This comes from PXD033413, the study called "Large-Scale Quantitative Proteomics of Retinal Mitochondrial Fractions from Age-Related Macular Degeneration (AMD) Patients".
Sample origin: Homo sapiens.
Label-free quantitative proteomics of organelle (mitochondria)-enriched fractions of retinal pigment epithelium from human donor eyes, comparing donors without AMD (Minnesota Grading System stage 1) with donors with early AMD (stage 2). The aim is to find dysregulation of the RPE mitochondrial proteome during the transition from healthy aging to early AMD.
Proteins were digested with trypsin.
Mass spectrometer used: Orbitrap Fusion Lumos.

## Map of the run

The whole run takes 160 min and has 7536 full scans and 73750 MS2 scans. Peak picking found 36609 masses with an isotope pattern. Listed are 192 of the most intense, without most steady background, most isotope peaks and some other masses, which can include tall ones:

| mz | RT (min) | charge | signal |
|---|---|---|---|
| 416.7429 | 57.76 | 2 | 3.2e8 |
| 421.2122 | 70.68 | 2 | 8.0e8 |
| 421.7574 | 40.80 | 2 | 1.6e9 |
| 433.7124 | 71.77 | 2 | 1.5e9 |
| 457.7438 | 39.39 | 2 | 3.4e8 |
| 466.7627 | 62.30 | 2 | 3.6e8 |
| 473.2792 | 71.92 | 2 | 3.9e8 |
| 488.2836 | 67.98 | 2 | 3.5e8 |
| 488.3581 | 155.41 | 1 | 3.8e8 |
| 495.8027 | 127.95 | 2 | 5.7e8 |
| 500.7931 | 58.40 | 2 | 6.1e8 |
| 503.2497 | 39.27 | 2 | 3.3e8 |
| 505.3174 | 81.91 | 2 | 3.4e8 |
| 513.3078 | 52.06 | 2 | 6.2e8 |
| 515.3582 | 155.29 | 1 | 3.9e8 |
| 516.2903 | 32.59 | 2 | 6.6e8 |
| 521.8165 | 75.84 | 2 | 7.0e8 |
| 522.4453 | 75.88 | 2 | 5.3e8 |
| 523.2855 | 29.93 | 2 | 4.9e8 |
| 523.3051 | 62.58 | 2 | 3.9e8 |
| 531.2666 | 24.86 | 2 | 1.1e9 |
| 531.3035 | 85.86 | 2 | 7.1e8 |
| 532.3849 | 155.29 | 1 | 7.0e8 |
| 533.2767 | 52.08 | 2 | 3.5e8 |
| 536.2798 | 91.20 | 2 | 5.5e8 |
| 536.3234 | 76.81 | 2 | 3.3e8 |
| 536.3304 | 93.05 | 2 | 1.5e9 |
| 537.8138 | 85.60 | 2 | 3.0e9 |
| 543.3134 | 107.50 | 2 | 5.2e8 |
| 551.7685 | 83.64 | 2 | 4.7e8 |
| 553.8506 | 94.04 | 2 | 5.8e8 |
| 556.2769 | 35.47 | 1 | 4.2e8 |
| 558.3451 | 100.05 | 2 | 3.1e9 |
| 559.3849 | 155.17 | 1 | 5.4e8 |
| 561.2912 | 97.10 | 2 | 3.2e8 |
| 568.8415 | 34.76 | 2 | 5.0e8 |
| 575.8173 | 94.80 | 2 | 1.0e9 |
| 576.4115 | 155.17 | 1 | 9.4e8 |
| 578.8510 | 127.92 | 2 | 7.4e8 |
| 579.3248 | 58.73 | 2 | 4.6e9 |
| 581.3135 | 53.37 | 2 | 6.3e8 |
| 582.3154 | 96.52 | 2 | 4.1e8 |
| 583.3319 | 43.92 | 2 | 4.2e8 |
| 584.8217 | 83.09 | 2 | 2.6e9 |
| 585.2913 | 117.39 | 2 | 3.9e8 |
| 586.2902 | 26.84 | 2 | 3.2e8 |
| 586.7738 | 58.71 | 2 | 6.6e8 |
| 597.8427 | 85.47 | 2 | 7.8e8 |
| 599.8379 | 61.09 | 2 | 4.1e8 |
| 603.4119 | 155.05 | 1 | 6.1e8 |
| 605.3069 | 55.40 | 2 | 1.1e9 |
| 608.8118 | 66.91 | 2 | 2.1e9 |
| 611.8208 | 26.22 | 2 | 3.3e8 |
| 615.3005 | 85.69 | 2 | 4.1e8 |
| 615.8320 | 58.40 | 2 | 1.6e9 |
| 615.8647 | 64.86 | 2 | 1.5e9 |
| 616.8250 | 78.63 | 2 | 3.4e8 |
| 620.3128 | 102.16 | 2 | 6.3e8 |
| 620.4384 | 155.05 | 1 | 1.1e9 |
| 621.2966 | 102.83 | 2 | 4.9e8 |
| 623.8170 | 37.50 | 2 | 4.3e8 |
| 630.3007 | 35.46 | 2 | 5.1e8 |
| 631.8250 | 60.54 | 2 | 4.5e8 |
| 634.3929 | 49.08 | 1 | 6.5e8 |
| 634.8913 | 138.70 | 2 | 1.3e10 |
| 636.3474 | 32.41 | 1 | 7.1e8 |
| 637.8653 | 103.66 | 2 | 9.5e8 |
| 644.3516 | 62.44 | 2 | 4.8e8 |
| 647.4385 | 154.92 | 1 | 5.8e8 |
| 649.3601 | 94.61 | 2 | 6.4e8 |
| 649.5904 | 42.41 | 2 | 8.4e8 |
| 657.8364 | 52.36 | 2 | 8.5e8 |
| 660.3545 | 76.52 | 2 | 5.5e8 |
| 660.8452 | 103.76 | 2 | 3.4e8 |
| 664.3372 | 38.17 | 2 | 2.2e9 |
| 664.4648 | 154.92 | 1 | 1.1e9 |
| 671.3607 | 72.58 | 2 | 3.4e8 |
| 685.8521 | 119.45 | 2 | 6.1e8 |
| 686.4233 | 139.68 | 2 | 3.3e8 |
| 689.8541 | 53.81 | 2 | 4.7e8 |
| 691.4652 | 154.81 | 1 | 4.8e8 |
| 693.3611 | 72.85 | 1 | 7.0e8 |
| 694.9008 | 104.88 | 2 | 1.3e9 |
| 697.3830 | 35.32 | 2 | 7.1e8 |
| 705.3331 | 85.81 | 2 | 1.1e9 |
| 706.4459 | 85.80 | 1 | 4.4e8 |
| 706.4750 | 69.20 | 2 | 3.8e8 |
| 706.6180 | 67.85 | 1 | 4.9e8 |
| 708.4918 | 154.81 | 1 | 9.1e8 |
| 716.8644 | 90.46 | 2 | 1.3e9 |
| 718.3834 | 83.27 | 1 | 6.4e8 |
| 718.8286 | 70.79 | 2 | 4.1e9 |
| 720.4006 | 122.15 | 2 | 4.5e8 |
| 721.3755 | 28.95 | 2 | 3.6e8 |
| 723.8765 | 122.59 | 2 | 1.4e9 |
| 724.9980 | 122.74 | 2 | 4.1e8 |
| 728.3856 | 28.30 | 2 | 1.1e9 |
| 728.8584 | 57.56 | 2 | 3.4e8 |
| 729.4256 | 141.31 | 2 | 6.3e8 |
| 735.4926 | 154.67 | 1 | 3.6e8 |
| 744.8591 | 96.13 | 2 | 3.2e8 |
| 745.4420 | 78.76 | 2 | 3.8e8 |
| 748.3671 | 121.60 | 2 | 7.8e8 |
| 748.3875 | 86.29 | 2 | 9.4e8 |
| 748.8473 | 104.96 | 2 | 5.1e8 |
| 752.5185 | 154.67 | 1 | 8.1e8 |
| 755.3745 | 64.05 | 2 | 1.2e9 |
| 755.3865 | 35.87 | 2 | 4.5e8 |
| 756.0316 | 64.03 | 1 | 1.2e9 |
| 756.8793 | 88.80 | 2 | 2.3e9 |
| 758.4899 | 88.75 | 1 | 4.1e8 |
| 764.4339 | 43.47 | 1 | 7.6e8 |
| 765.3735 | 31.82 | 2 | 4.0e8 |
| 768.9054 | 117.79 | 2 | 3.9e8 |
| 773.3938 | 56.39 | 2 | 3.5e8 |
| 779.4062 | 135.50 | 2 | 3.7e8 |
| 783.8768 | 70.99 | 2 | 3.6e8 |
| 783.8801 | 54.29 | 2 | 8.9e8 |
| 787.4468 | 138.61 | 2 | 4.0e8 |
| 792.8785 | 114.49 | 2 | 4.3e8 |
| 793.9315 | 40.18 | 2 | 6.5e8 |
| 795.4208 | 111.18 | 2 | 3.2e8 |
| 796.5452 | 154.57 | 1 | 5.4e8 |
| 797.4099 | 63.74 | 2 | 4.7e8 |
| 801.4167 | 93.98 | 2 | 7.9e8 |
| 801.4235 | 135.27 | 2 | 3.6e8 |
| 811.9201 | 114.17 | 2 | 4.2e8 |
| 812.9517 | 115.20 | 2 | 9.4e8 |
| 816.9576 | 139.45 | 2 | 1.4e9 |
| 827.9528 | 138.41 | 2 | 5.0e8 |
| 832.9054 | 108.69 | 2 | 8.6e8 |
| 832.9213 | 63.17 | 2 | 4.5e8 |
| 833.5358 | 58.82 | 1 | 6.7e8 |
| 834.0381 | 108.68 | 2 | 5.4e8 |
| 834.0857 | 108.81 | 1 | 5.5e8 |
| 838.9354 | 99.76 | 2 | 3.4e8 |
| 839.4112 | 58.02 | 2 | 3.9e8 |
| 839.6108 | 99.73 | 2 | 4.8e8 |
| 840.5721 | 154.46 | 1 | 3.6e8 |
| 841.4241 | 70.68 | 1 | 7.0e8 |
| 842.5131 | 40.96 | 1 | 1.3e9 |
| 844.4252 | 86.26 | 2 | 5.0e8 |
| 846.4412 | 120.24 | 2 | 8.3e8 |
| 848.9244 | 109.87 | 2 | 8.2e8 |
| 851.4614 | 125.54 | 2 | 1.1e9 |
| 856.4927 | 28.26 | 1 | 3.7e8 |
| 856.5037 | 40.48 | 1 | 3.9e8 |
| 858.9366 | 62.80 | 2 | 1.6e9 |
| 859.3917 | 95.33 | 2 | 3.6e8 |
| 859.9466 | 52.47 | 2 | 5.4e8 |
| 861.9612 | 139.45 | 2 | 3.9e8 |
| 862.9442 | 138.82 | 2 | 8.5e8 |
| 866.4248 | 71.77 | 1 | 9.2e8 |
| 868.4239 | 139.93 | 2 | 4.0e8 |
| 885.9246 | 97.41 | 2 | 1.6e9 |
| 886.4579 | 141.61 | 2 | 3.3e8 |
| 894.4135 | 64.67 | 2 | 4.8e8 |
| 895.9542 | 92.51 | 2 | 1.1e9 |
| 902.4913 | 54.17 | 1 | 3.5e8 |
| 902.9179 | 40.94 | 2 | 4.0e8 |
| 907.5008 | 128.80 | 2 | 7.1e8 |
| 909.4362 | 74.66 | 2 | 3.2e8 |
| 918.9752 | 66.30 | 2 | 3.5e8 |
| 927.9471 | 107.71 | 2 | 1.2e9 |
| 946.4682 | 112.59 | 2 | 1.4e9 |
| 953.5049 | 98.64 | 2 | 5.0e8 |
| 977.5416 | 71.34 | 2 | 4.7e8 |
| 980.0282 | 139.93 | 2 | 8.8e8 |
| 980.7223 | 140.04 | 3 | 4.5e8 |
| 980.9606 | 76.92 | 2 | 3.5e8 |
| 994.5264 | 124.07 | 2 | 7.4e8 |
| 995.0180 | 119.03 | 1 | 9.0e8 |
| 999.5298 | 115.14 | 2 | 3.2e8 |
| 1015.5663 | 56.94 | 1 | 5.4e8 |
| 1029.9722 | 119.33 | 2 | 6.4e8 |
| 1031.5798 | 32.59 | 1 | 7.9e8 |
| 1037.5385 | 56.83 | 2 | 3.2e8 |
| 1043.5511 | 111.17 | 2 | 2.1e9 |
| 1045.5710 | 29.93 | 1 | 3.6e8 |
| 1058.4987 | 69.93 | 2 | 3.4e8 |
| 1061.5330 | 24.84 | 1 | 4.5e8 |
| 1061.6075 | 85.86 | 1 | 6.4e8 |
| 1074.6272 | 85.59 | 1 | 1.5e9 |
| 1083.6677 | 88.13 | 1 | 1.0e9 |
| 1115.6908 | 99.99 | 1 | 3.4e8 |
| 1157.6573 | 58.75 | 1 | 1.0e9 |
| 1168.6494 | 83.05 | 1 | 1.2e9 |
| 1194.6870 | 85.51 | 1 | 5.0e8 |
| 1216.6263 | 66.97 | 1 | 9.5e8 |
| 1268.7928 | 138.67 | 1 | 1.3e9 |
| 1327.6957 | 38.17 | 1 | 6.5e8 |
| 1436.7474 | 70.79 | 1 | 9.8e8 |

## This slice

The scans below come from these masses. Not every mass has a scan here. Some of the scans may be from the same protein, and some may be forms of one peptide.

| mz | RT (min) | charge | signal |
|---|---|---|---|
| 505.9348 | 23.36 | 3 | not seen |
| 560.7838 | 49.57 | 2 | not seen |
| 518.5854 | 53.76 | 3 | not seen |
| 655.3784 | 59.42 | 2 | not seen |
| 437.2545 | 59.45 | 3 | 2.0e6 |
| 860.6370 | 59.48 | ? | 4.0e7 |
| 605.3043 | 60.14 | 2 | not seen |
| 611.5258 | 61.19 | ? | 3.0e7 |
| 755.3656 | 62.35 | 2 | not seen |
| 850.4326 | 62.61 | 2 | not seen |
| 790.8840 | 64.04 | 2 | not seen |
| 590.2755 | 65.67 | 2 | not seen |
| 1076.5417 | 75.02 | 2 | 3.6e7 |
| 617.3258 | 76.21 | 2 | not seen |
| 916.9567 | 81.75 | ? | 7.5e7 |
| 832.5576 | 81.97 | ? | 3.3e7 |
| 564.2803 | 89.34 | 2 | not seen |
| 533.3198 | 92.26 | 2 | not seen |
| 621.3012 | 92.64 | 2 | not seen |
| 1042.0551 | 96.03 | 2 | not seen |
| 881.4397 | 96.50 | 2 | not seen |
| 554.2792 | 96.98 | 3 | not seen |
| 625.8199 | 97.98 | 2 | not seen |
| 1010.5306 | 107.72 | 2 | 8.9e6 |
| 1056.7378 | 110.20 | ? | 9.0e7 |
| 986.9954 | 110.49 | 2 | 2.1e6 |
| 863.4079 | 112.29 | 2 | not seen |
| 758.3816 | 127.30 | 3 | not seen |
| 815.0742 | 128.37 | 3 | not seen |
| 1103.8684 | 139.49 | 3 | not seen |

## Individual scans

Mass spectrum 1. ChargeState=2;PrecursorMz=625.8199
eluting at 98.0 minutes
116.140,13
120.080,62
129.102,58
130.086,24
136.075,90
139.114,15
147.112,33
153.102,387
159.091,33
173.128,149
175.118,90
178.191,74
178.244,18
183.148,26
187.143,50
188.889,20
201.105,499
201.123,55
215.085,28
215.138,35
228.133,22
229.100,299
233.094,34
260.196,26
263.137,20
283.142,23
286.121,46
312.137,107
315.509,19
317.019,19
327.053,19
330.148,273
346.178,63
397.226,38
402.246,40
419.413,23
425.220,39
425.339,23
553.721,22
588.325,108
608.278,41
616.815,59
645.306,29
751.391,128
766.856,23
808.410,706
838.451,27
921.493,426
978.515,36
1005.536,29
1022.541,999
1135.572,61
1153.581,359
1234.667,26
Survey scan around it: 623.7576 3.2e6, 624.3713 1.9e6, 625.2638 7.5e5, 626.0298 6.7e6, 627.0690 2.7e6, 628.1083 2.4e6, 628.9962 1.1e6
Fragment assignments: 175.118 [y1]; 402.246 [y3]; 588.325 [y4]; 751.391 [y5]; 808.410 [y6]; 921.493 [y7]; 1022.541 [y8]; 1153.581 [y9]; 229.100 [b2]; 330.148 [b3]; 1135.572 [y9-H2O]; 312.137 [b3-H2O]; 425.220 [b4-H2O]; 645.306 [b6-H2O]; 201.105 [a2]; 616.815 [p-H2O 2+]; 187.143 [internal TL-CO]; 215.085 [internal MT-H2O]; 215.138 [internal TL]; 228.133 [internal NI]; 233.094 [internal MT]; 346.178 [internal MTL]; 136.075 [imm Y]; 159.091 [imm W]
Peptide candidates:
1) PMTLGYWNIR, confident, 99%
Source protein: Glutathione S-transferase Mu 2 (GSTM2, P28161)

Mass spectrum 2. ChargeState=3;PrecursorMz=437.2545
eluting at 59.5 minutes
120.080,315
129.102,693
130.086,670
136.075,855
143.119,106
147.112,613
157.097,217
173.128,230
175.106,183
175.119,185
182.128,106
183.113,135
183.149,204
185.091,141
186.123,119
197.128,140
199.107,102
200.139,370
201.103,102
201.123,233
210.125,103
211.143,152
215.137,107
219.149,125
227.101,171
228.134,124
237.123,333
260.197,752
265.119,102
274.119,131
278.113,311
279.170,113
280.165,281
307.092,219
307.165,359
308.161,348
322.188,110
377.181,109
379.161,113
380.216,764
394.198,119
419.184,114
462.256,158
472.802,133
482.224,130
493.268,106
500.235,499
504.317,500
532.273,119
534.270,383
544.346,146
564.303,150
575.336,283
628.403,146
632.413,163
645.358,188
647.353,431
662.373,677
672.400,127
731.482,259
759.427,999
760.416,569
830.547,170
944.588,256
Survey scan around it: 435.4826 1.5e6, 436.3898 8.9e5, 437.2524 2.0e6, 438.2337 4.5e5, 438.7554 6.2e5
Fragment assignments: 147.112 [y1]; 260.197 [y2]; 504.317 [y4]; 632.413 [y5]; 731.482 [y6]; 830.547 [y7]; 944.588 [y8]; 472.802 [y8 2+]; 129.102 [y1-H2O]; 130.086 [y1-NH3]; 185.091 [b2-H2O]; 175.106 [a2]; 377.181 [internal YNV]; 379.161 [internal TYN]; 120.080 [imm F]; 136.075 [imm Y]
Peptide candidates:
1) TTYNVVKPFLK, confident, 99%
Source protein: Retinaldehyde-binding protein 1 (RLBP1, P12271)

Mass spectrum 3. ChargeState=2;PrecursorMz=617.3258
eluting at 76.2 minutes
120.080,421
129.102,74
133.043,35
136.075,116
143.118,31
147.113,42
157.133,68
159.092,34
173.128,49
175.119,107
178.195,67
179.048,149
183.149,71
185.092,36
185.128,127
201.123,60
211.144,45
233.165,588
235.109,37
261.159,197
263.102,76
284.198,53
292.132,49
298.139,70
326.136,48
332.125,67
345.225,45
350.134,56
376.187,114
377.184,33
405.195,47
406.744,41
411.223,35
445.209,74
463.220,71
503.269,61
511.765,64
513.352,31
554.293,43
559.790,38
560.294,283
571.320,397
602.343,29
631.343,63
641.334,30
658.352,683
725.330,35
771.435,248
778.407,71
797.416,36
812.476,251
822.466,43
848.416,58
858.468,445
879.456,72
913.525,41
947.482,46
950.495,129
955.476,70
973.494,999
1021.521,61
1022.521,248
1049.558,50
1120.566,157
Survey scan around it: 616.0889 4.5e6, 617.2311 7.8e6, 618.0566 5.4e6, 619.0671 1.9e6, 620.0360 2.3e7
Fragment assignments: 175.119 [y1]; 345.225 [y3]; 571.320 [y5]; 658.352 [y6]; 771.435 [y7]; 858.468 [y8]; 973.494 [y9]; 1120.566 [y10]; 261.159 [b2]; 376.187 [b3]; 463.220 [b4]; 554.293 [y5-NH3]; 955.476 [y9-H2O]; 445.209 [b4-H2O]; 233.165 [a2]; 173.128 [internal SL-CO]; 185.092 [internal SP]; 201.123 [internal SL]; 235.109 [internal FD-CO]; 263.102 [internal FD]; 298.139 [internal PEA]; 332.125 [internal FDS-H2O]; 350.134 [internal FDS]; 120.080 [imm F]
Peptide candidates:
1) LFDSLSPEAVR, confident, 99%
Source protein: Retinaldehyde-binding protein 1 (RLBP1, P12271)

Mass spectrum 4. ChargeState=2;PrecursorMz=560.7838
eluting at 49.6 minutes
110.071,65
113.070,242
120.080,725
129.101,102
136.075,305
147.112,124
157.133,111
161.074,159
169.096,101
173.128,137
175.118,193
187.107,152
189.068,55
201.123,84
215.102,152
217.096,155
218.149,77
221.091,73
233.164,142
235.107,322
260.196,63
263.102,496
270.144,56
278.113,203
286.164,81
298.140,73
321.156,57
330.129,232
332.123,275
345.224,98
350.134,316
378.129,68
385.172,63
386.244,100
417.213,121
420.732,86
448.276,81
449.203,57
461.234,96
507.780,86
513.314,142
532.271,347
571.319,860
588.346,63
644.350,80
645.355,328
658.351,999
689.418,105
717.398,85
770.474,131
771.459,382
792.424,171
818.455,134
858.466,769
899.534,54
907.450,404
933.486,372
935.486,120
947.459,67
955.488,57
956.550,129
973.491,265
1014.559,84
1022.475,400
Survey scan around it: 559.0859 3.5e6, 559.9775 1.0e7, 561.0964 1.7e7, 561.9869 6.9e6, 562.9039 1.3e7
Compared with scan 3, this peptide measures about 113.08 Da lighter. Shared peaks include scan 3's y1, y3, y5, y6, y8 and y9. Shifted by that mass: scan 3's b3 to 263.102 (b2 here), b4 to 350.134 (b3 here).
Fragment assignments: 175.118 [y1]; 345.224 [y3]; 571.319 [y5]; 286.164 [y5 2+]; 658.351 [y6]; 858.466 [y8]; 973.491 [y9]; 263.102 [b2]; 350.134 [b3]; 420.732 [y8-H2O 2+]; 955.488 [y9-H2O]; 332.123 [b3-H2O]; 235.107 [a2]; 173.128 [internal SL-CO]; 201.123 [internal SL]; 298.140 [internal PEA]; 385.172 [internal SPEA]; 120.080 [imm F]
Peptide candidates:
1) FDSLSPEAVR, confident, 99%
Source protein: Retinaldehyde-binding protein 1 (RLBP1, P12271)

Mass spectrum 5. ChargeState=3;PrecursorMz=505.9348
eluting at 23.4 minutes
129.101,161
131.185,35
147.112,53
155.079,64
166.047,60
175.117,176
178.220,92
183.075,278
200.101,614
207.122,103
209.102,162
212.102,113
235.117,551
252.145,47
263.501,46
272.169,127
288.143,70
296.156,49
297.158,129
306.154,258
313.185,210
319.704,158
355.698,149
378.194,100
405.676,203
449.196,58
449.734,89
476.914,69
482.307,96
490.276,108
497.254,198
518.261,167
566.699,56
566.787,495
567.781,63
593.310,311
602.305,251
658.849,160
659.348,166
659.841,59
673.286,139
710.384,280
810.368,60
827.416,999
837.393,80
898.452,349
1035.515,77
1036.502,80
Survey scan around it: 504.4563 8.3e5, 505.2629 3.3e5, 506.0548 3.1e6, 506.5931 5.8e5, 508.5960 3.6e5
Fragment assignments: 175.117 [y1]; 272.169 [y2]; 593.310 [y5]; 297.158 [y5 2+]; 827.416 [y7]; 898.452 [y8]; 449.734 [y8 2+]; 1035.515 [y9]; 518.261 [y9 2+]; 566.787 [y10 2+]; 602.305 [y11 2+]; 658.849 [y12 2+]; 200.101 [b2]; 313.185 [b3]; 183.075 [b2-NH3]; 296.156 [b3-NH3]; 207.122 [internal PH-CO]; 209.102 [internal HA]; 235.117 [internal PH]; 306.154 [internal APH]; 659.348 [y12 2+ 13C]
Peptide candidates:
1) AQLAPHAPHPSHPR, confident, 99%
Source protein: Stromal interaction molecule 2 (STIM2, Q9P246)

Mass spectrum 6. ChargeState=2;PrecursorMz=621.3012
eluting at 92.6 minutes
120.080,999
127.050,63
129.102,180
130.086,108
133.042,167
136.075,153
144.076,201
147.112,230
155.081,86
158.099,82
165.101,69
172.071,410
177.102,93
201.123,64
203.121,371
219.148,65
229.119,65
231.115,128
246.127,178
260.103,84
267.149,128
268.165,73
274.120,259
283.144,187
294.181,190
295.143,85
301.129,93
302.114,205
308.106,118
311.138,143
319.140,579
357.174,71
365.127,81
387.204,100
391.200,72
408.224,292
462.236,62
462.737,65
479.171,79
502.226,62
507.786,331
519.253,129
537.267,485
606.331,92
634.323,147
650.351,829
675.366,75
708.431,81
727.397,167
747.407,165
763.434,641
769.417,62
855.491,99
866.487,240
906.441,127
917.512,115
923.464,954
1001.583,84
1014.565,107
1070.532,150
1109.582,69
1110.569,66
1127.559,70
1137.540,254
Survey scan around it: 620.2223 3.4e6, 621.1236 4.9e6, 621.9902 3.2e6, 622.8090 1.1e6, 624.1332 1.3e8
Fragment assignments: 147.112 [y1]; 294.181 [y2]; 408.224 [y3]; 537.267 [y4]; 650.351 [y5]; 763.434 [y6]; 923.464 [y7]; 462.236 [y7 2+]; 1070.532 [y8]; 1127.559 [y9]; 172.071 [b2]; 319.140 [b3]; 479.171 [b4]; 129.102 [y1-H2O]; 130.086 [y1-NH3]; 391.200 [y3-NH3]; 519.253 [y4-H2O]; 906.441 [y7-NH3]; 301.129 [b3-H2O]; 302.114 [b3-NH3]; 144.076 [a2]; 246.127 [internal C(cam)I-CO]; 274.120 [internal C(cam)I]; 308.106 [internal FC(cam)]; 357.174 [internal IEN]; 365.127 [internal GFC(cam)]; 387.204 [internal C(cam)II]; 120.080 [imm F]; 133.042 [imm C(cam)]; 462.737 [y7 2+ 13C]
Peptide candidates:
1) NGFC(cam)IIENFK, confident, 99%
Source protein: Retinaldehyde-binding protein 1 (RLBP1, P12271)

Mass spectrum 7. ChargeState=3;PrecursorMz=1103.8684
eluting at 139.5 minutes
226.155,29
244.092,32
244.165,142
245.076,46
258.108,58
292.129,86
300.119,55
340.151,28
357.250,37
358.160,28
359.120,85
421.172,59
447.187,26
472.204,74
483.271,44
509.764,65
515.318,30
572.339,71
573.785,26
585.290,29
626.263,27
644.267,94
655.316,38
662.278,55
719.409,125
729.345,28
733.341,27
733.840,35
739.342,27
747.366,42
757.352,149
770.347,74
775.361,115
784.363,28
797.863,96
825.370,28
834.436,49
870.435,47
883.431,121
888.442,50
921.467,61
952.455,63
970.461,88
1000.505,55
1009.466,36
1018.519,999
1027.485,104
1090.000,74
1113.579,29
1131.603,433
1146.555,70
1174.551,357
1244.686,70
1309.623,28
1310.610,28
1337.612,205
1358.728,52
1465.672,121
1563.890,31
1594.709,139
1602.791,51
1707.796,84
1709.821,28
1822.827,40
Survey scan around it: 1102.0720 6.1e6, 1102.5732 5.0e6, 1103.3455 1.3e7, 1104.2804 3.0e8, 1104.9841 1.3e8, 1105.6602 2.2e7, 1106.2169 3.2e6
Fragment assignments: 244.165 [y2]; 357.250 [y3]; 515.318 [y5]; 572.339 [y6]; 719.409 [y7]; 834.436 [y8]; 921.467 [y9]; 1018.519 [y10]; 509.764 [y10 2+]; 1131.603 [y11]; 1244.686 [y12]; 1358.728 [y13]; 1602.791 [y15]; 483.271 [b4]; 655.316 [b6]; 770.347 [b7]; 883.431 [b8]; 970.461 [b9]; 1027.485 [b10]; 1174.551 [b11]; 1337.612 [b12]; 1465.672 [b13]; 733.341 [b13 2+]; 1594.709 [b14]; 797.863 [b14 2+]; 1707.796 [b15]; 1822.827 [b16]; 1090.000 [b19 2+]; 226.155 [y2-H2O]; 1000.505 [y10-H2O]; 952.455 [b9-H2O]; 1009.466 [b10-H2O]; 1146.555 [a11]; 1309.623 [a12]; 244.092 [internal EN]; 245.076 [internal DE]; 258.108 [internal QE]; 292.129 [internal YQ]; 300.119 [internal PSD]; 340.151 [internal EID-H2O]; 358.160 [internal EID]; 359.120 [internal DEN]; 421.172 [internal YQE]; 447.187 [internal PSDF]; 472.204 [internal IDEN]; 733.840 [b13 2+ 13C]
Peptide candidates:
1) VFVHGDDLSGFYQEIDENILPSDFGGTLPK, confident, 99%
Source protein: Retinaldehyde-binding protein 1 (RLBP1, P12271)

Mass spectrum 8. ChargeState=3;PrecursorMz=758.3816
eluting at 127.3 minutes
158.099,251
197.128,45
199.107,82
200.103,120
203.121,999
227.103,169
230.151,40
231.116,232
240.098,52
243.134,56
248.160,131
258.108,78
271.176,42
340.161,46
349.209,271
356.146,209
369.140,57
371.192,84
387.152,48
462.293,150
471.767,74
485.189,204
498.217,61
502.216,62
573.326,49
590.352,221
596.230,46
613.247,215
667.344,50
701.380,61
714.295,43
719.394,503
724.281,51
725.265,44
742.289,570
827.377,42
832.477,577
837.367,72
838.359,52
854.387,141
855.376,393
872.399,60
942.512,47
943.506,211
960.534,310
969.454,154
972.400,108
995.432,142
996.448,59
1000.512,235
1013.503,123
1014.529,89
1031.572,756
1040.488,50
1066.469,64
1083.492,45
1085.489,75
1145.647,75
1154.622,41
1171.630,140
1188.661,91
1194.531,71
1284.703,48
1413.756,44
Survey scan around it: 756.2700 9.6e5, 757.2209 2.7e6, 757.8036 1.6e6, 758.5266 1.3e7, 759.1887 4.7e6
Fragment assignments: 248.160 [y2]; 349.209 [y3]; 462.293 [y4]; 590.352 [y5]; 719.394 [y6]; 832.477 [y7]; 960.534 [y8]; 1031.572 [y9]; 1188.661 [y10]; 231.116 [b2]; 972.400 [b8]; 1085.489 [b9]; 1013.503 [b17 2+]; 230.151 [y2-H2O]; 573.326 [y5-NH3]; 701.380 [y6-H2O]; 943.506 [y8-NH3]; 471.767 [y8-H2O 2+]; 1171.630 [y10-NH3]; 1413.756 [y12-NH3]; 203.121 [a2]; 197.128 [internal VP]; 199.107 [internal PE-CO]; 200.103 [internal AQ]; 227.103 [internal PE]; 240.098 [internal EQ-H2O]; 243.134 [internal EL]; 258.108 [internal EQ]; 271.176 [internal LR(cit)]; 356.146 [internal PEE]; 369.140 [internal EEQ-H2O]; 371.192 [internal QEL]; 387.152 [internal EEQ]; 485.189 [internal PEEE]; 613.247 [internal PEEEQ]; 742.289 [internal PEEEQE]
Peptide candidates:
1) MVPEEEQELR(cit)AQLEQLTTK, fairly confident, 90%
Source protein: Retinaldehyde-binding protein 1 (RLBP1, P12271)

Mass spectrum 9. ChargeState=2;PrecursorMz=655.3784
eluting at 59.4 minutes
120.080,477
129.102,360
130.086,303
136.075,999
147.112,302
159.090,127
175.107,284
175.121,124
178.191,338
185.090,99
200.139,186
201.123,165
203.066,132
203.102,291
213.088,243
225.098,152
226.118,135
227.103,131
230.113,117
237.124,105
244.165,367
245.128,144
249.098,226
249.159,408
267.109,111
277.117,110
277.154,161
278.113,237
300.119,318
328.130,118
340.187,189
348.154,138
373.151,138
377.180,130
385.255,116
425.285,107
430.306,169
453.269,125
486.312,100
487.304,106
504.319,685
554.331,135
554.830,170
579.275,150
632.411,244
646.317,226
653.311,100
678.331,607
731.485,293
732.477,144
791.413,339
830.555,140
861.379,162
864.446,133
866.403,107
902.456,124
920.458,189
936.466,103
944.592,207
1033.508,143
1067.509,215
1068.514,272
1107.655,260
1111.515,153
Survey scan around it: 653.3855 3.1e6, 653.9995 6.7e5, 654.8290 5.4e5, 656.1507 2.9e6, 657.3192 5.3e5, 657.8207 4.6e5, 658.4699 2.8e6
Same neutral mass as scan 2, at another charge and at about the same time. The peaks in common include scan 2's y1, y4, y5, y6, y7 and y8.
Fragment assignments: 147.112 [y1]; 504.319 [y4]; 632.411 [y5]; 731.485 [y6]; 830.555 [y7]; 944.592 [y8]; 1107.655 [y9]; 554.331 [y9 2+]; 203.102 [b2]; 579.275 [b5]; 129.102 [y1-H2O]; 130.086 [y1-NH3]; 185.090 [b2-H2O]; 348.154 [b3-H2O]; 175.107 [a2]; 377.180 [internal YNV]; 120.080 [imm F]; 136.075 [imm Y]; 554.830 [y9 2+ 13C]
Peptide candidates:
1) TTYNVVKPFLK, confident, 99%
Source protein: Retinaldehyde-binding protein 1 (RLBP1, P12271)

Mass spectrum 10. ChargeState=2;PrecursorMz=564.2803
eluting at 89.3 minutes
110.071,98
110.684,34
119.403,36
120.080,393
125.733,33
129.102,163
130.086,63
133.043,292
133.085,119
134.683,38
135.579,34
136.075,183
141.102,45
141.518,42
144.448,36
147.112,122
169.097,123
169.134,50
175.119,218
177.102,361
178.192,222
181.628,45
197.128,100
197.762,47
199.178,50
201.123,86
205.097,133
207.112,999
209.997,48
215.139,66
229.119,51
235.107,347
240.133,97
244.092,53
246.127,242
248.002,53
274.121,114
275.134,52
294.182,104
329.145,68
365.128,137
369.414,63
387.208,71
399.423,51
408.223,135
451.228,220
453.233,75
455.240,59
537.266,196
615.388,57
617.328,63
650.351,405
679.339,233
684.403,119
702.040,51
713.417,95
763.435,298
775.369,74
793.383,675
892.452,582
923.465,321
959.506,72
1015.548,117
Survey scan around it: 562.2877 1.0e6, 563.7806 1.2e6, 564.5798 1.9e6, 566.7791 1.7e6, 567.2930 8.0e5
Compared with scan 6, the neutral mass is about 114.04 Da lighter. Shared peaks include scan 6's y1, y2, y3, y4, y5, y6 and y7. Moved by the same mass: that scan's b3 to 205.097 (b2 here), b4 to 365.128 (b3 here).
Fragment assignments: 147.112 [y1]; 294.182 [y2]; 408.223 [y3]; 537.266 [y4]; 650.351 [y5]; 763.435 [y6]; 923.465 [y7]; 205.097 [b2]; 365.128 [b3]; 129.102 [y1-H2O]; 130.086 [y1-NH3]; 453.233 [y7-H2O 2+]; 177.102 [a2]; 387.208 [internal C(cam)II]; 120.080 [imm F]; 133.043 [imm C(cam)]
Peptide candidates:
1) GFC(cam)IIENFK, confident, 99%
Source protein: Retinaldehyde-binding protein 1 (RLBP1, P12271)

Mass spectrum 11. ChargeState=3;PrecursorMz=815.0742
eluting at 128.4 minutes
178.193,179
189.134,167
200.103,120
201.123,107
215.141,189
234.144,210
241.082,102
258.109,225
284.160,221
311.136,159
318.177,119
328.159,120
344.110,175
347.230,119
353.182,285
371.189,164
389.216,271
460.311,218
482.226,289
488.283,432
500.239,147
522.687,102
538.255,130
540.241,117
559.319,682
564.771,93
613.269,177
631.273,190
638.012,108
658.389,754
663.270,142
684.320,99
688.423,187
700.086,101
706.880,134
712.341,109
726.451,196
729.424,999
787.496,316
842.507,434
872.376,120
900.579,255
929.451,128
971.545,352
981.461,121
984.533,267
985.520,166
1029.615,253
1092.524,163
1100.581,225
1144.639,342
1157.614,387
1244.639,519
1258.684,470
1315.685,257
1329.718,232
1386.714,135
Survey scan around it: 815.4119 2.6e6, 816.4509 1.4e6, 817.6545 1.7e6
Fragment assignments: 189.134 [y1]; 318.177 [y2]; 389.216 [y3]; 488.283 [y4]; 559.319 [y5]; 658.389 [y6]; 729.424 [y7]; 842.507 [y8]; 971.545 [y9]; 1100.581 [y10]; 1157.614 [y11]; 1244.639 [y12]; 1315.685 [y13]; 1386.714 [y14]; 371.189 [b3]; 500.239 [b4]; 631.273 [b5]; 929.451 [b8]; 1092.524 [y21-NH3 2+]; 353.182 [b3-H2O]; 482.226 [b4-H2O]; 613.269 [b5-H2O]; 712.341 [b6-H2O]; 215.141 [a2]; 200.103 [internal QA]; 258.109 [internal QE]; 328.159 [internal QAQ]
Peptide candidates:
1) ELQEMVQAQAASGEELAVAVAER(me), leaning, 80%
2) ELQEMVQAQAASGEELAVAVAE(me)R, doubtful, 10%
Same sequence; the site is what is uncertain.
Source protein: Retinaldehyde-binding protein 1 (RLBP1, P12271)

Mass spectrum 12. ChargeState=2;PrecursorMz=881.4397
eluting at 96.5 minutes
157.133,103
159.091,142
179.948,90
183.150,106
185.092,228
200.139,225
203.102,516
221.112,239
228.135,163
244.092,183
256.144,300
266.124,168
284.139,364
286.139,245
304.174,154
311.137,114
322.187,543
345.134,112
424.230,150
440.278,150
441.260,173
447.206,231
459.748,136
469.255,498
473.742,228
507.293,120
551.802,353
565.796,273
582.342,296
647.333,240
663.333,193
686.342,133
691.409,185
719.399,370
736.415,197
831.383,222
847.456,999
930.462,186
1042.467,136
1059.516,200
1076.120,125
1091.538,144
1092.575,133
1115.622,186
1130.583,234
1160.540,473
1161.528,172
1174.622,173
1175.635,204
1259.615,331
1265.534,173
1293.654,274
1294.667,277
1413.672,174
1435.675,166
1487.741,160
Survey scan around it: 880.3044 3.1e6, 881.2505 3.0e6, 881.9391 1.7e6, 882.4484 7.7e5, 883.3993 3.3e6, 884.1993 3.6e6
Fragment assignments: 221.112 [y2]; 322.187 [b3]; 469.255 [b4]; 582.342 [b5]; 719.399 [b6]; 847.456 [b7]; 424.230 [b7 2+]; 1130.583 [b9]; 565.796 [b9 2+]; 1293.654 [b10]; 647.333 [b10 2+]; 203.102 [y2-H2O]; 304.174 [b3-H2O]; 157.133 [a2]; 441.260 [a4]; 447.206 [internal PWY]; 159.091 [imm W]; 1294.667 [b10 13C]
Peptide candidates:
1) AIHFIHQPWYFTTT, confident, 99%
Source protein: Retinaldehyde-binding protein 1 (RLBP1, P12271)

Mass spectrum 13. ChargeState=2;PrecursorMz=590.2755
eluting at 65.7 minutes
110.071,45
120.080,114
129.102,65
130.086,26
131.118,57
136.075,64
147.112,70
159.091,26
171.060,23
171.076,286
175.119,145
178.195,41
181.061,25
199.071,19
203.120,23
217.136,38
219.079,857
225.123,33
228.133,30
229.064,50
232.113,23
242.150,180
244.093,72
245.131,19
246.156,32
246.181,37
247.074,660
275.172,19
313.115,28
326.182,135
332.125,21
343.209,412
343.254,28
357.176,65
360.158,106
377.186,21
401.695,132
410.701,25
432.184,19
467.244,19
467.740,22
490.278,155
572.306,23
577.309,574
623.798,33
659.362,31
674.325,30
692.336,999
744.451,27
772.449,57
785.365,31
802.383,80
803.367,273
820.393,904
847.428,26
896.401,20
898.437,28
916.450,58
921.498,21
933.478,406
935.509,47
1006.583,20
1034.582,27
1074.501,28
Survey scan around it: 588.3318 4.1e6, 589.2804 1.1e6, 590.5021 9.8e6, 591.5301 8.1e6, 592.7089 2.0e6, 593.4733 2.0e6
Fragment assignments: 175.119 [y1]; 246.156 [y2]; 343.209 [y3]; 490.278 [y4]; 577.309 [y5]; 692.336 [y6]; 820.393 [y7]; 410.701 [y7 2+]; 933.478 [y8]; 467.244 [y8 2+]; 247.074 [b2]; 360.158 [b3]; 326.182 [y3-NH3]; 674.325 [y6-H2O]; 802.383 [y7-H2O]; 803.367 [y7-NH3]; 401.695 [y7-H2O 2+]; 916.450 [y8-NH3]; 229.064 [b2-H2O]; 219.079 [a2]; 217.136 [internal ML-CO]; 242.150 [internal LQ]; 244.093 [internal QD]; 245.131 [internal ML]; 357.176 [internal LQD]; 120.080 [imm F]
Peptide candidates:
1) DMLQDSFPAR, confident, 99%
Source protein: Retinaldehyde-binding protein 1 (RLBP1, P12271)

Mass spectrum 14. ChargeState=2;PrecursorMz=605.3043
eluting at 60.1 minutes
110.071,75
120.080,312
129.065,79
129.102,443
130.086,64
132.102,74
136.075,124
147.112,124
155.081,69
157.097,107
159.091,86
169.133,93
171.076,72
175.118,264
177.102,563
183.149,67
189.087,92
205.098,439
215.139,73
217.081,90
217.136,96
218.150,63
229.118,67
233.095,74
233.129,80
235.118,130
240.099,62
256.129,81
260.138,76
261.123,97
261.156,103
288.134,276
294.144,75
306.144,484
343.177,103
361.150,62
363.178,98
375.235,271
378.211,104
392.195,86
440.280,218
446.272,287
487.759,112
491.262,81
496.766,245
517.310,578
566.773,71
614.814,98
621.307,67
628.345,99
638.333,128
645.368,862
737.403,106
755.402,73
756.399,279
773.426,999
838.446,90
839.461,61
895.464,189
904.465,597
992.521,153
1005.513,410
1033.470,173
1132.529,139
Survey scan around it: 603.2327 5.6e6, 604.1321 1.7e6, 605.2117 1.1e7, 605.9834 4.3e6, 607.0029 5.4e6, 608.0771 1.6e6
Fragment assignments: 175.118 [y1]; 375.235 [y3]; 446.272 [y4]; 517.310 [y5]; 645.368 [y6]; 773.426 [y7]; 904.465 [y8]; 1005.513 [y9]; 205.098 [b2]; 306.144 [b3]; 628.345 [y6-NH3]; 756.399 [y7-NH3]; 378.211 [y7-H2O 2+]; 288.134 [b3-H2O]; 177.102 [a2]; 233.095 [internal TM]; 120.080 [imm F]
Peptide candidates:
1) GFTMQQAASLR, confident, 99%
Source protein: Retinaldehyde-binding protein 1 (RLBP1, P12271)

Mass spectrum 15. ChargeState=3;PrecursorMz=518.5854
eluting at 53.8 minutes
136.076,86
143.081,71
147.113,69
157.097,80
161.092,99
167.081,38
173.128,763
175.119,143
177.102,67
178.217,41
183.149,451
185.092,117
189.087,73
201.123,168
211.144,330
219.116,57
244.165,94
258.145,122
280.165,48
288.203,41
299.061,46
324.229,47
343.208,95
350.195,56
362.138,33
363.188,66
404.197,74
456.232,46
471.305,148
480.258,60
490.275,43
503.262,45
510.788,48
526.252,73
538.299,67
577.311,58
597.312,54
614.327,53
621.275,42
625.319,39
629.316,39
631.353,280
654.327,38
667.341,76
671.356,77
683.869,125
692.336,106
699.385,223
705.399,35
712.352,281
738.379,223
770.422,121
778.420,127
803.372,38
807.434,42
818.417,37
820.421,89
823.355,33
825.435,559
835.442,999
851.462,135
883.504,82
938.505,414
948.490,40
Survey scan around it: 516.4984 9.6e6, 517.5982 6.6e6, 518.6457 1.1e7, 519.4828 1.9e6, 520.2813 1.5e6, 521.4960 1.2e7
Against scan 13, this peptide measures about 374.20 Da heavier. Recurring here: that scan's y1, y3, y4, y5 and y6. Moved by the same mass: scan 13's b2 to 621.275 (b5 here).
Fragment assignments: 175.119 [y1]; 343.208 [y3]; 490.275 [y4]; 577.311 [y5]; 692.336 [y6]; 621.275 [b5]; 803.372 [y7-NH3]; 456.232 [b4-H2O]
Peptide candidates:
1) KMVDM(ox)LQDSFPAR, tentative, 60%
2) KM(ox)VDMLQDSFPAR, doubtful, 30%
Same sequence; the site is what is uncertain.
Source protein: Retinaldehyde-binding protein 1 (RLBP1, P12271)

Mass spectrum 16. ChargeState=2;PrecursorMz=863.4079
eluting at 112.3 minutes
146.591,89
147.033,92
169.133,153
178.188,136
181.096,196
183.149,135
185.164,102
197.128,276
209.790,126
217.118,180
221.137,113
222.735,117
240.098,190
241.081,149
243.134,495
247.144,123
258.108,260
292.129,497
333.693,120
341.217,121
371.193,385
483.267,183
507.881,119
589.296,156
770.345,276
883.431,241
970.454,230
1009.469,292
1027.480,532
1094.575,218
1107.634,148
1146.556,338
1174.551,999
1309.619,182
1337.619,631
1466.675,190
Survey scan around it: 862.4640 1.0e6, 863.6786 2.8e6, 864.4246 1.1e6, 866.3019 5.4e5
Compared with scan 7, this peptide measures about 1583.78 Da lighter. Shared peaks include that scan's b4, b7, b8, b9, b10, b11 and b12.
Fragment assignments: 247.144 [b2]; 483.267 [b4]; 770.345 [b7]; 883.431 [b8]; 970.454 [b9]; 1027.480 [b10]; 1174.551 [b11]; 1337.619 [b12]; 243.134 [y2-H2O]; 371.193 [y3-H2O]; 1009.469 [b10-H2O]; 1146.556 [a11]; 1309.619 [a12]; 240.098 [internal QE-H2O]; 258.108 [internal QE]; 292.129 [internal YQ]
Peptide candidates:
1) VFVHGDDLSGFYQEI, confident, 99%
Source protein: Retinaldehyde-binding protein 1 (RLBP1, P12271)

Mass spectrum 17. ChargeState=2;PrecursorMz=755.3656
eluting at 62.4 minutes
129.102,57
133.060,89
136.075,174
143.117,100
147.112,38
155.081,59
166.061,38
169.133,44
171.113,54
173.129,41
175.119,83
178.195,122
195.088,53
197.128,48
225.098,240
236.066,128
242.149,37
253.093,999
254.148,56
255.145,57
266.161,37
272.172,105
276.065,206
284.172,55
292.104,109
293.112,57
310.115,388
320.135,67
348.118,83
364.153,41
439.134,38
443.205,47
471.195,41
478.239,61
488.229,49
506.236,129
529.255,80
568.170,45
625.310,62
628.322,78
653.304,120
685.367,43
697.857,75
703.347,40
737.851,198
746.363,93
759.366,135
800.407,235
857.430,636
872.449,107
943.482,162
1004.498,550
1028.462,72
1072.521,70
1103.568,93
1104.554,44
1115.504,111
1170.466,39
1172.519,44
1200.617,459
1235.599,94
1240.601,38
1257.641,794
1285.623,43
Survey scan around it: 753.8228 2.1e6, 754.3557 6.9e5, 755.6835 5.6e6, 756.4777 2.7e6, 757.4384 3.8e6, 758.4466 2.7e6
Fragment assignments: 175.119 [y1]; 272.172 [y2]; 800.407 [y7]; 857.430 [y8]; 1004.498 [y9]; 1103.568 [y10]; 1200.617 [y11]; 1257.641 [y12]; 697.857 [y13 2+]; 253.093 [b2]; 310.115 [b3]; 506.236 [b5]; 653.304 [b6]; 255.145 [y2-NH3]; 292.104 [b3-H2O]; 488.229 [b5-H2O]; 225.098 [a2]; 478.239 [a5]; 625.310 [a6]; 746.363 [p-H2O 2+]; 155.081 [internal GP]; 169.133 [internal PV-CO]; 195.088 [internal HG]; 197.128 [internal PV]; 242.149 [internal QL]; 254.148 [internal GPV]
Peptide candidates:
1) DHGPVFGPCSQLPR, confident, 99%
Source protein: Retinaldehyde-binding protein 1 (RLBP1, P12271)

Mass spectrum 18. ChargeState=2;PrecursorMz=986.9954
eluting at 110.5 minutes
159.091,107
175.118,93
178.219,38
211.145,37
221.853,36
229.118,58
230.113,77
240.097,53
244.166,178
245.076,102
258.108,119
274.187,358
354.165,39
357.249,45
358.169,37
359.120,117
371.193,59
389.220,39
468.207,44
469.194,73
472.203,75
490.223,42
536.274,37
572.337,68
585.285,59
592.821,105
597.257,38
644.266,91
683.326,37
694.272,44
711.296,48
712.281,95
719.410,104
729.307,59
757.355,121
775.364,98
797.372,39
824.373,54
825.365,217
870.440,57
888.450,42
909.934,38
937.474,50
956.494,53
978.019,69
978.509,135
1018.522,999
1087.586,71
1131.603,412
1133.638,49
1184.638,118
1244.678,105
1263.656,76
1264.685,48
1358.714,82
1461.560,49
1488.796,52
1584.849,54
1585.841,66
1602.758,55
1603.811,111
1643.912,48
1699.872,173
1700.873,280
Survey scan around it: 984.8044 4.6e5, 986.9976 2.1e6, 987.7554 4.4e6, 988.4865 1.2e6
Against scan 7, the neutral mass is about 1336.61 Da lighter. Shared peaks include scan 7's y2, y3, y6, y7, y10, y11, y12 and y13. Shifted by that mass: scan 7's b14 to 258.108 (b2 here), b15 to 371.193 (b3 here).
Fragment assignments: 244.166 [y2]; 357.249 [y3]; 572.337 [y6]; 719.410 [y7]; 1018.522 [y10]; 1131.603 [y11]; 1244.678 [y12]; 1358.714 [y13]; 258.108 [b2]; 371.193 [b3]; 729.307 [b6]; 240.097 [b2-H2O]; 354.165 [b3-NH3]; 468.207 [b4-H2O]; 469.194 [b4-NH3]; 597.257 [b5-H2O]; 711.296 [b6-H2O]; 712.281 [b6-NH3]; 824.373 [b7-H2O]; 825.365 [b7-NH3]; 937.474 [b8-H2O]; 230.113 [a2]; 211.145 [internal LP]; 229.118 [internal ID]; 245.076 [internal DE]; 359.120 [internal DEN]; 472.203 [internal IDEN]
Peptide candidates:
1) QEIDENILPSDFGGTLPK, confident, 99%
Source protein: Retinaldehyde-binding protein 1 (RLBP1, P12271)

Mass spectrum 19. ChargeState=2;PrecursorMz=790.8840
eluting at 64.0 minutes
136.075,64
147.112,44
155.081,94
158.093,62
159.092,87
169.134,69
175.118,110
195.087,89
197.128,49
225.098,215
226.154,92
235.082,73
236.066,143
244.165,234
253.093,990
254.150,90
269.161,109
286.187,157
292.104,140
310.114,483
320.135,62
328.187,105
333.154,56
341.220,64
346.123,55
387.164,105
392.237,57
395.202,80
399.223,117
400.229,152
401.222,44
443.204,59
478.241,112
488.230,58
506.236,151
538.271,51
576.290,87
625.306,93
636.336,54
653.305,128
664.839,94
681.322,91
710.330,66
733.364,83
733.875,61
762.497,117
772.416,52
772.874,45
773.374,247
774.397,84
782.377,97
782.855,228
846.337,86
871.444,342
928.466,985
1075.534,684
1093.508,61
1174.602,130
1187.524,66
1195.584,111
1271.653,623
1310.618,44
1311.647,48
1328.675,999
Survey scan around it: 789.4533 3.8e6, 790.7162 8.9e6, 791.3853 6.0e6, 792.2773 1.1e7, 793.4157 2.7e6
Against scan 17, the neutral mass is about 71.04 Da heavier. Recurring here: that scan's b2, b3, b5 and b6. Shifted by that mass: that scan's y7 to 871.444, y8 to 928.466, y9 to 1075.534, y10 to 1174.602, y11 to 1271.653.
Fragment assignments: 286.187 [y2]; 774.397 [y6]; 871.444 [y7]; 928.466 [y8]; 1075.534 [y9]; 538.271 [y9 2+]; 1174.602 [y10]; 1271.653 [y11]; 636.336 [y11 2+]; 1328.675 [y12]; 664.839 [y12 2+]; 733.364 [y13 2+]; 253.093 [b2]; 310.114 [b3]; 506.236 [b5]; 653.305 [b6]; 710.330 [b7]; 269.161 [y2-NH3]; 1311.647 [y12-NH3]; 235.082 [b2-H2O]; 292.104 [b3-H2O]; 225.098 [a2]; 478.241 [a5]; 625.306 [a6]; 782.377 [p-NH3 2+]; 155.081 [internal GP]; 169.134 [internal PV-CO]; 195.087 [internal HG]; 197.128 [internal PV]; 254.150 [internal GPV]
Peptide candidates:
1) DHGPVFGPC(cam)SQLPR(me), tentative, 55%
Source protein: Retinaldehyde-binding protein 1 (RLBP1, P12271), if the peptide is right

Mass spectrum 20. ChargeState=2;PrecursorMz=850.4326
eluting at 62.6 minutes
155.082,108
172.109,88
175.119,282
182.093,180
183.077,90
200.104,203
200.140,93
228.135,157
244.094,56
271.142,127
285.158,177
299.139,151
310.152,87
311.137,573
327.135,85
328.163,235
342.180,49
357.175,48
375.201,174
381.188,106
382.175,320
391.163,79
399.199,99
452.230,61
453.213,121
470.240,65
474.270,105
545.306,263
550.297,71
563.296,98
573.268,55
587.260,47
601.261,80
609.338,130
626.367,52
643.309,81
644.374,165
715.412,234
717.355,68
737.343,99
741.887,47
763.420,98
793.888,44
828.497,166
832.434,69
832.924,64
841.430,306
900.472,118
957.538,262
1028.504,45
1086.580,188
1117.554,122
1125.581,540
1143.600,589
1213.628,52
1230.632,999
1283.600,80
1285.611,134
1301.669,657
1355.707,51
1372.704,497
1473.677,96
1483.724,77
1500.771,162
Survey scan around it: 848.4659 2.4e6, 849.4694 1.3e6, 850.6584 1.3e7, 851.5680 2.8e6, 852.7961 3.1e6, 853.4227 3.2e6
Fragment assignments: 175.119 [y1]; 375.201 [y3]; 474.270 [y4]; 545.306 [y5]; 644.374 [y6]; 715.412 [y7]; 828.497 [y8]; 957.538 [y9]; 1086.580 [y10]; 1143.600 [y11]; 1230.632 [y12]; 1301.669 [y13]; 1372.704 [y14]; 1500.771 [y15]; 200.104 [b2]; 328.163 [b3]; 399.199 [b4]; 470.240 [b5]; 626.367 [y6-H2O]; 1125.581 [y11-H2O]; 563.296 [y11-H2O 2+]; 1483.724 [y15-NH3]; 741.887 [y15-H2O 2+]; 182.093 [b2-H2O]; 183.077 [b2-NH3]; 310.152 [b3-H2O]; 311.137 [b3-NH3]; 381.188 [b4-H2O]; 382.175 [b4-NH3]; 452.230 [b5-H2O]; 453.213 [b5-NH3]; 172.109 [a2]; 841.430 [p-H2O 2+]; 271.142 [internal AQA]; 342.180 [internal AQAA]
Peptide candidates:
1) QAQAASGEELAVAVAER, confident, 99%
Source protein: Retinaldehyde-binding protein 1 (RLBP1, P12271)

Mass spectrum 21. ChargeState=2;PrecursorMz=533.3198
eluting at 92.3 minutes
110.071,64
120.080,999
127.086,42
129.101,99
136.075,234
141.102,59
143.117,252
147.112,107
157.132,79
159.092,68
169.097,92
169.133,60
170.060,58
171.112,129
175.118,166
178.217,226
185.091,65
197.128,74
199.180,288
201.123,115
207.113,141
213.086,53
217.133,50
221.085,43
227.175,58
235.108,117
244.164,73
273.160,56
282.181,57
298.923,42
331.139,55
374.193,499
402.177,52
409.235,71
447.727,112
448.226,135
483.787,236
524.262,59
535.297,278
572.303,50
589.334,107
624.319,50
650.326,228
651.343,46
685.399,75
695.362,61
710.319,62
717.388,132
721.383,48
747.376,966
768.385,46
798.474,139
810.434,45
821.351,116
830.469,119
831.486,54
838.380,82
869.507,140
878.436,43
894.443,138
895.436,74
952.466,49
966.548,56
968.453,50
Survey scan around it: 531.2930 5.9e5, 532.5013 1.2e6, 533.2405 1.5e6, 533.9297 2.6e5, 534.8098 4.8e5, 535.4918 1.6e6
Fragment assignments: 147.112 [y1]; 572.303 [y4]; 685.399 [y5]; 798.474 [y6]; 869.507 [y7]; 966.548 [y8]; 483.787 [y8 2+]; 197.128 [b2]; 129.101 [y1-H2O]; 169.133 [a2]; 136.075 [imm Y]
Peptide candidates:
1) VPAILYYVK, fairly confident, 90%
Source protein: PAN2-PAN3 deadenylation complex catalytic subunit PAN2 (PAN2, Q504Q3)
Probably mixed in: GLFPDNFVR/2 at m/z 532.78, with 171.112 [b2]; 175.118 [y1]; 535.297 [y4]; 650.326 [y5]; 747.376 [y6]; 894.443 [y7]

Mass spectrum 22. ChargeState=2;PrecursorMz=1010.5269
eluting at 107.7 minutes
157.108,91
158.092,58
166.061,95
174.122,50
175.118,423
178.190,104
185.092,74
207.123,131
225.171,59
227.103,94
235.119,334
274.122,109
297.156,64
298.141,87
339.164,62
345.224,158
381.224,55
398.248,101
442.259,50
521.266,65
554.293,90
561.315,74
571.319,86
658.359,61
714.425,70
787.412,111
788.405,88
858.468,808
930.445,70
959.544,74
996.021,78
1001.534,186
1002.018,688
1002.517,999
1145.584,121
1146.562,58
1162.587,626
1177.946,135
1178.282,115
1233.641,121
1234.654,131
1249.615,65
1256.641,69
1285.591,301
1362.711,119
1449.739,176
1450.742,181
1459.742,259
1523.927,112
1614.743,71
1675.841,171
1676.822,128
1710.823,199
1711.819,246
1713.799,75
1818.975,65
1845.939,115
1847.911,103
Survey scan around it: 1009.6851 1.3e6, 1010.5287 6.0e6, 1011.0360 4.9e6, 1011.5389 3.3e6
Compared with scan 3, the neutral mass is about 786.40 Da heavier. Shared peaks include scan 3's y1, y3, y5 and y8. Moved by the same mass: scan 3's b3 to 1162.587 (b9 here), b4 to 1249.615 (b10 here).
Fragment assignments: 175.118 [y1]; 345.224 [y3]; 571.319 [y5]; 858.468 [y8]; 1233.641 [y11]; 1459.742 [y13]; 398.248 [b3]; 561.315 [b4]; 658.359 [b5]; 787.412 [b6]; 1162.587 [b9]; 1249.615 [b10]; 1362.711 [b11]; 1449.739 [b12]; 1675.841 [b14]; 1845.939 [b16]; 157.108 [y1-H2O]; 158.092 [y1-NH3]; 554.293 [y5-NH3]; 381.224 [b3-NH3]; 1001.534 [p-H2O 2+]; 1002.018 [p-NH3 2+]; 185.092 [internal SP]; 227.103 [internal PE]; 298.141 [internal PEA]; 1002.517 [p-NH3 2+ 13C]; 1234.654 [y11 13C]; 1450.742 [b12 13C]
Peptide candidates:
1) RLQYPELFDSLSPEAVR, confident, 99%
Source protein: Retinaldehyde-binding protein 1 (RLBP1, P12271)

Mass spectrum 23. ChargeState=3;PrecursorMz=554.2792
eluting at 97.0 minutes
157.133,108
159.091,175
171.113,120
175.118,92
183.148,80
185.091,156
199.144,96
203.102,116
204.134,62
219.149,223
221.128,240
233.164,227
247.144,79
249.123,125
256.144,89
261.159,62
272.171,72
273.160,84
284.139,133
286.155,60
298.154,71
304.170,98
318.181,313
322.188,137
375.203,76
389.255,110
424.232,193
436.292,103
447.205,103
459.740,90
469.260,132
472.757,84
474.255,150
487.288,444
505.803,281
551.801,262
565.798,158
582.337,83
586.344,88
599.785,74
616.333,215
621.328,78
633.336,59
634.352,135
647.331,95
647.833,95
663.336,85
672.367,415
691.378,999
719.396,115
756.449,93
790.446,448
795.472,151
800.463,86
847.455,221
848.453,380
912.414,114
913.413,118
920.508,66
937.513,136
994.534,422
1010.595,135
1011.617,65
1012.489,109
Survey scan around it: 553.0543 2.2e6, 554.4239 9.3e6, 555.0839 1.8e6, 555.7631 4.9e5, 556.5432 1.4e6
Relative to scan 12, the neutral mass is about 101.05 Da lighter. Recurring here: that scan's b3, b4, b5, b6, b7, b7 2+, b9 2+ and b10 2+.
Fragment assignments: 322.188 [b3]; 469.260 [b4]; 582.337 [b5]; 719.396 [b6]; 847.455 [b7]; 424.232 [b7 2+]; 472.757 [b8 2+]; 565.798 [b9 2+]; 647.331 [b10 2+]; 203.102 [y2-H2O]; 157.133 [a2]; 159.091 [imm W]; 647.833 [b10 2+ 13C]
Peptide candidates:
1) AIHFIHQPWYFTT, confident, 99%
Source protein: Retinaldehyde-binding protein 1 (RLBP1, P12271)

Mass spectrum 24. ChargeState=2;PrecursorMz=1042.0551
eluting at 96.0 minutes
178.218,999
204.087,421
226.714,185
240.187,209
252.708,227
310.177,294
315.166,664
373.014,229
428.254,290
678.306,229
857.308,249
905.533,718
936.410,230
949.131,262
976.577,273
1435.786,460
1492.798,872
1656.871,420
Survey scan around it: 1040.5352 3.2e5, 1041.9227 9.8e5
Fragment assignments: 905.533 [y8]; 976.577 [y9]; 1435.786 [y13]; 1492.798 [y14]; 315.166 [b3]; 428.254 [b4]
Peptide candidates:
1) SVQLYGPTNFAPVINHVAR, fairly confident, 90%
Source protein: Copine-8 (CPNE8, Q86YQ8)

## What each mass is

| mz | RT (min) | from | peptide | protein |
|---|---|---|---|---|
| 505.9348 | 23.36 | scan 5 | AQLAPHAPHPSHPR | STIM2 |
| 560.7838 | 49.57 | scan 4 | FDSLSPEAVR | RLBP1 |
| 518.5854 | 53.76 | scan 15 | KMVDM(ox)LQDSFPAR (site uncertain) | RLBP1 |
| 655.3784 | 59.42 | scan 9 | TTYNVVKPFLK | RLBP1 |
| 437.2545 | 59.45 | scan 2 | TTYNVVKPFLK | RLBP1 |
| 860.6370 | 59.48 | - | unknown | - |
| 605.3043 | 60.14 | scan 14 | GFTMQQAASLR | RLBP1 |
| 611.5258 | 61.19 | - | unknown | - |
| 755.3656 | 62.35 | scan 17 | DHGPVFGPCSQLPR | RLBP1 |
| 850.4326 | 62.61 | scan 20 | QAQAASGEELAVAVAER | RLBP1 |
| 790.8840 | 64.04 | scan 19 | DHGPVFGPC(cam)SQLPR(me) (uncertain) | RLBP1, if the peptide is right |
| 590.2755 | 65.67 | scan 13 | DMLQDSFPAR | RLBP1 |
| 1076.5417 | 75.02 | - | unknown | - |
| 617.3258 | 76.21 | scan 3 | LFDSLSPEAVR | RLBP1 |
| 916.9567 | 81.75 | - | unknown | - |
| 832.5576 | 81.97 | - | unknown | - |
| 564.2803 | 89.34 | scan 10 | GFC(cam)IIENFK | RLBP1 |
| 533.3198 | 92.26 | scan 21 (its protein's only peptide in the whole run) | VPAILYYVK | PAN2 (rests on one peptide) |
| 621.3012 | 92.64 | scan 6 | NGFC(cam)IIENFK | RLBP1 |
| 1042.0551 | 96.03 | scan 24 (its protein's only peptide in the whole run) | SVQLYGPTNFAPVINHVAR | CPNE8 (rests on one peptide) |
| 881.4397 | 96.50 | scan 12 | AIHFIHQPWYFTTT | RLBP1 |
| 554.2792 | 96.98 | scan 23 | AIHFIHQPWYFTT | RLBP1 |
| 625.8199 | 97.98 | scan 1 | PMTLGYWNIR | GSTM2 |
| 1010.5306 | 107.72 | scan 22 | RLQYPELFDSLSPEAVR | RLBP1 |
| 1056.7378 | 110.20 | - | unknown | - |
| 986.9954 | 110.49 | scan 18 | QEIDENILPSDFGGTLPK | RLBP1 |
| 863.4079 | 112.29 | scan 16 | VFVHGDDLSGFYQEI | RLBP1 |
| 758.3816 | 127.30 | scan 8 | MVPEEEQELR(cit)AQLEQLTTK | RLBP1 |
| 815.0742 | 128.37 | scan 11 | ELQEMVQAQAASGEELAVAVAER(me) (site uncertain) | RLBP1 |
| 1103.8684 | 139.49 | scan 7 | VFVHGDDLSGFYQEIDENILPSDFGGTLPK | RLBP1 |

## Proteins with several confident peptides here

- Scans 2, 3, 4, 6, 7, 8, 9, 10, 11, 12, 13, 14, 15, 16, 17, 18, 20, 22 and 23: 18 peptides of Retinaldehyde-binding protein 1 (RLBP1, P12271). These scans cover residues 10-42, 65-87, 121-137, 196-216, 222-234, 237-259 and 266-295 of its 317 residues. Scan 19 may belong here too.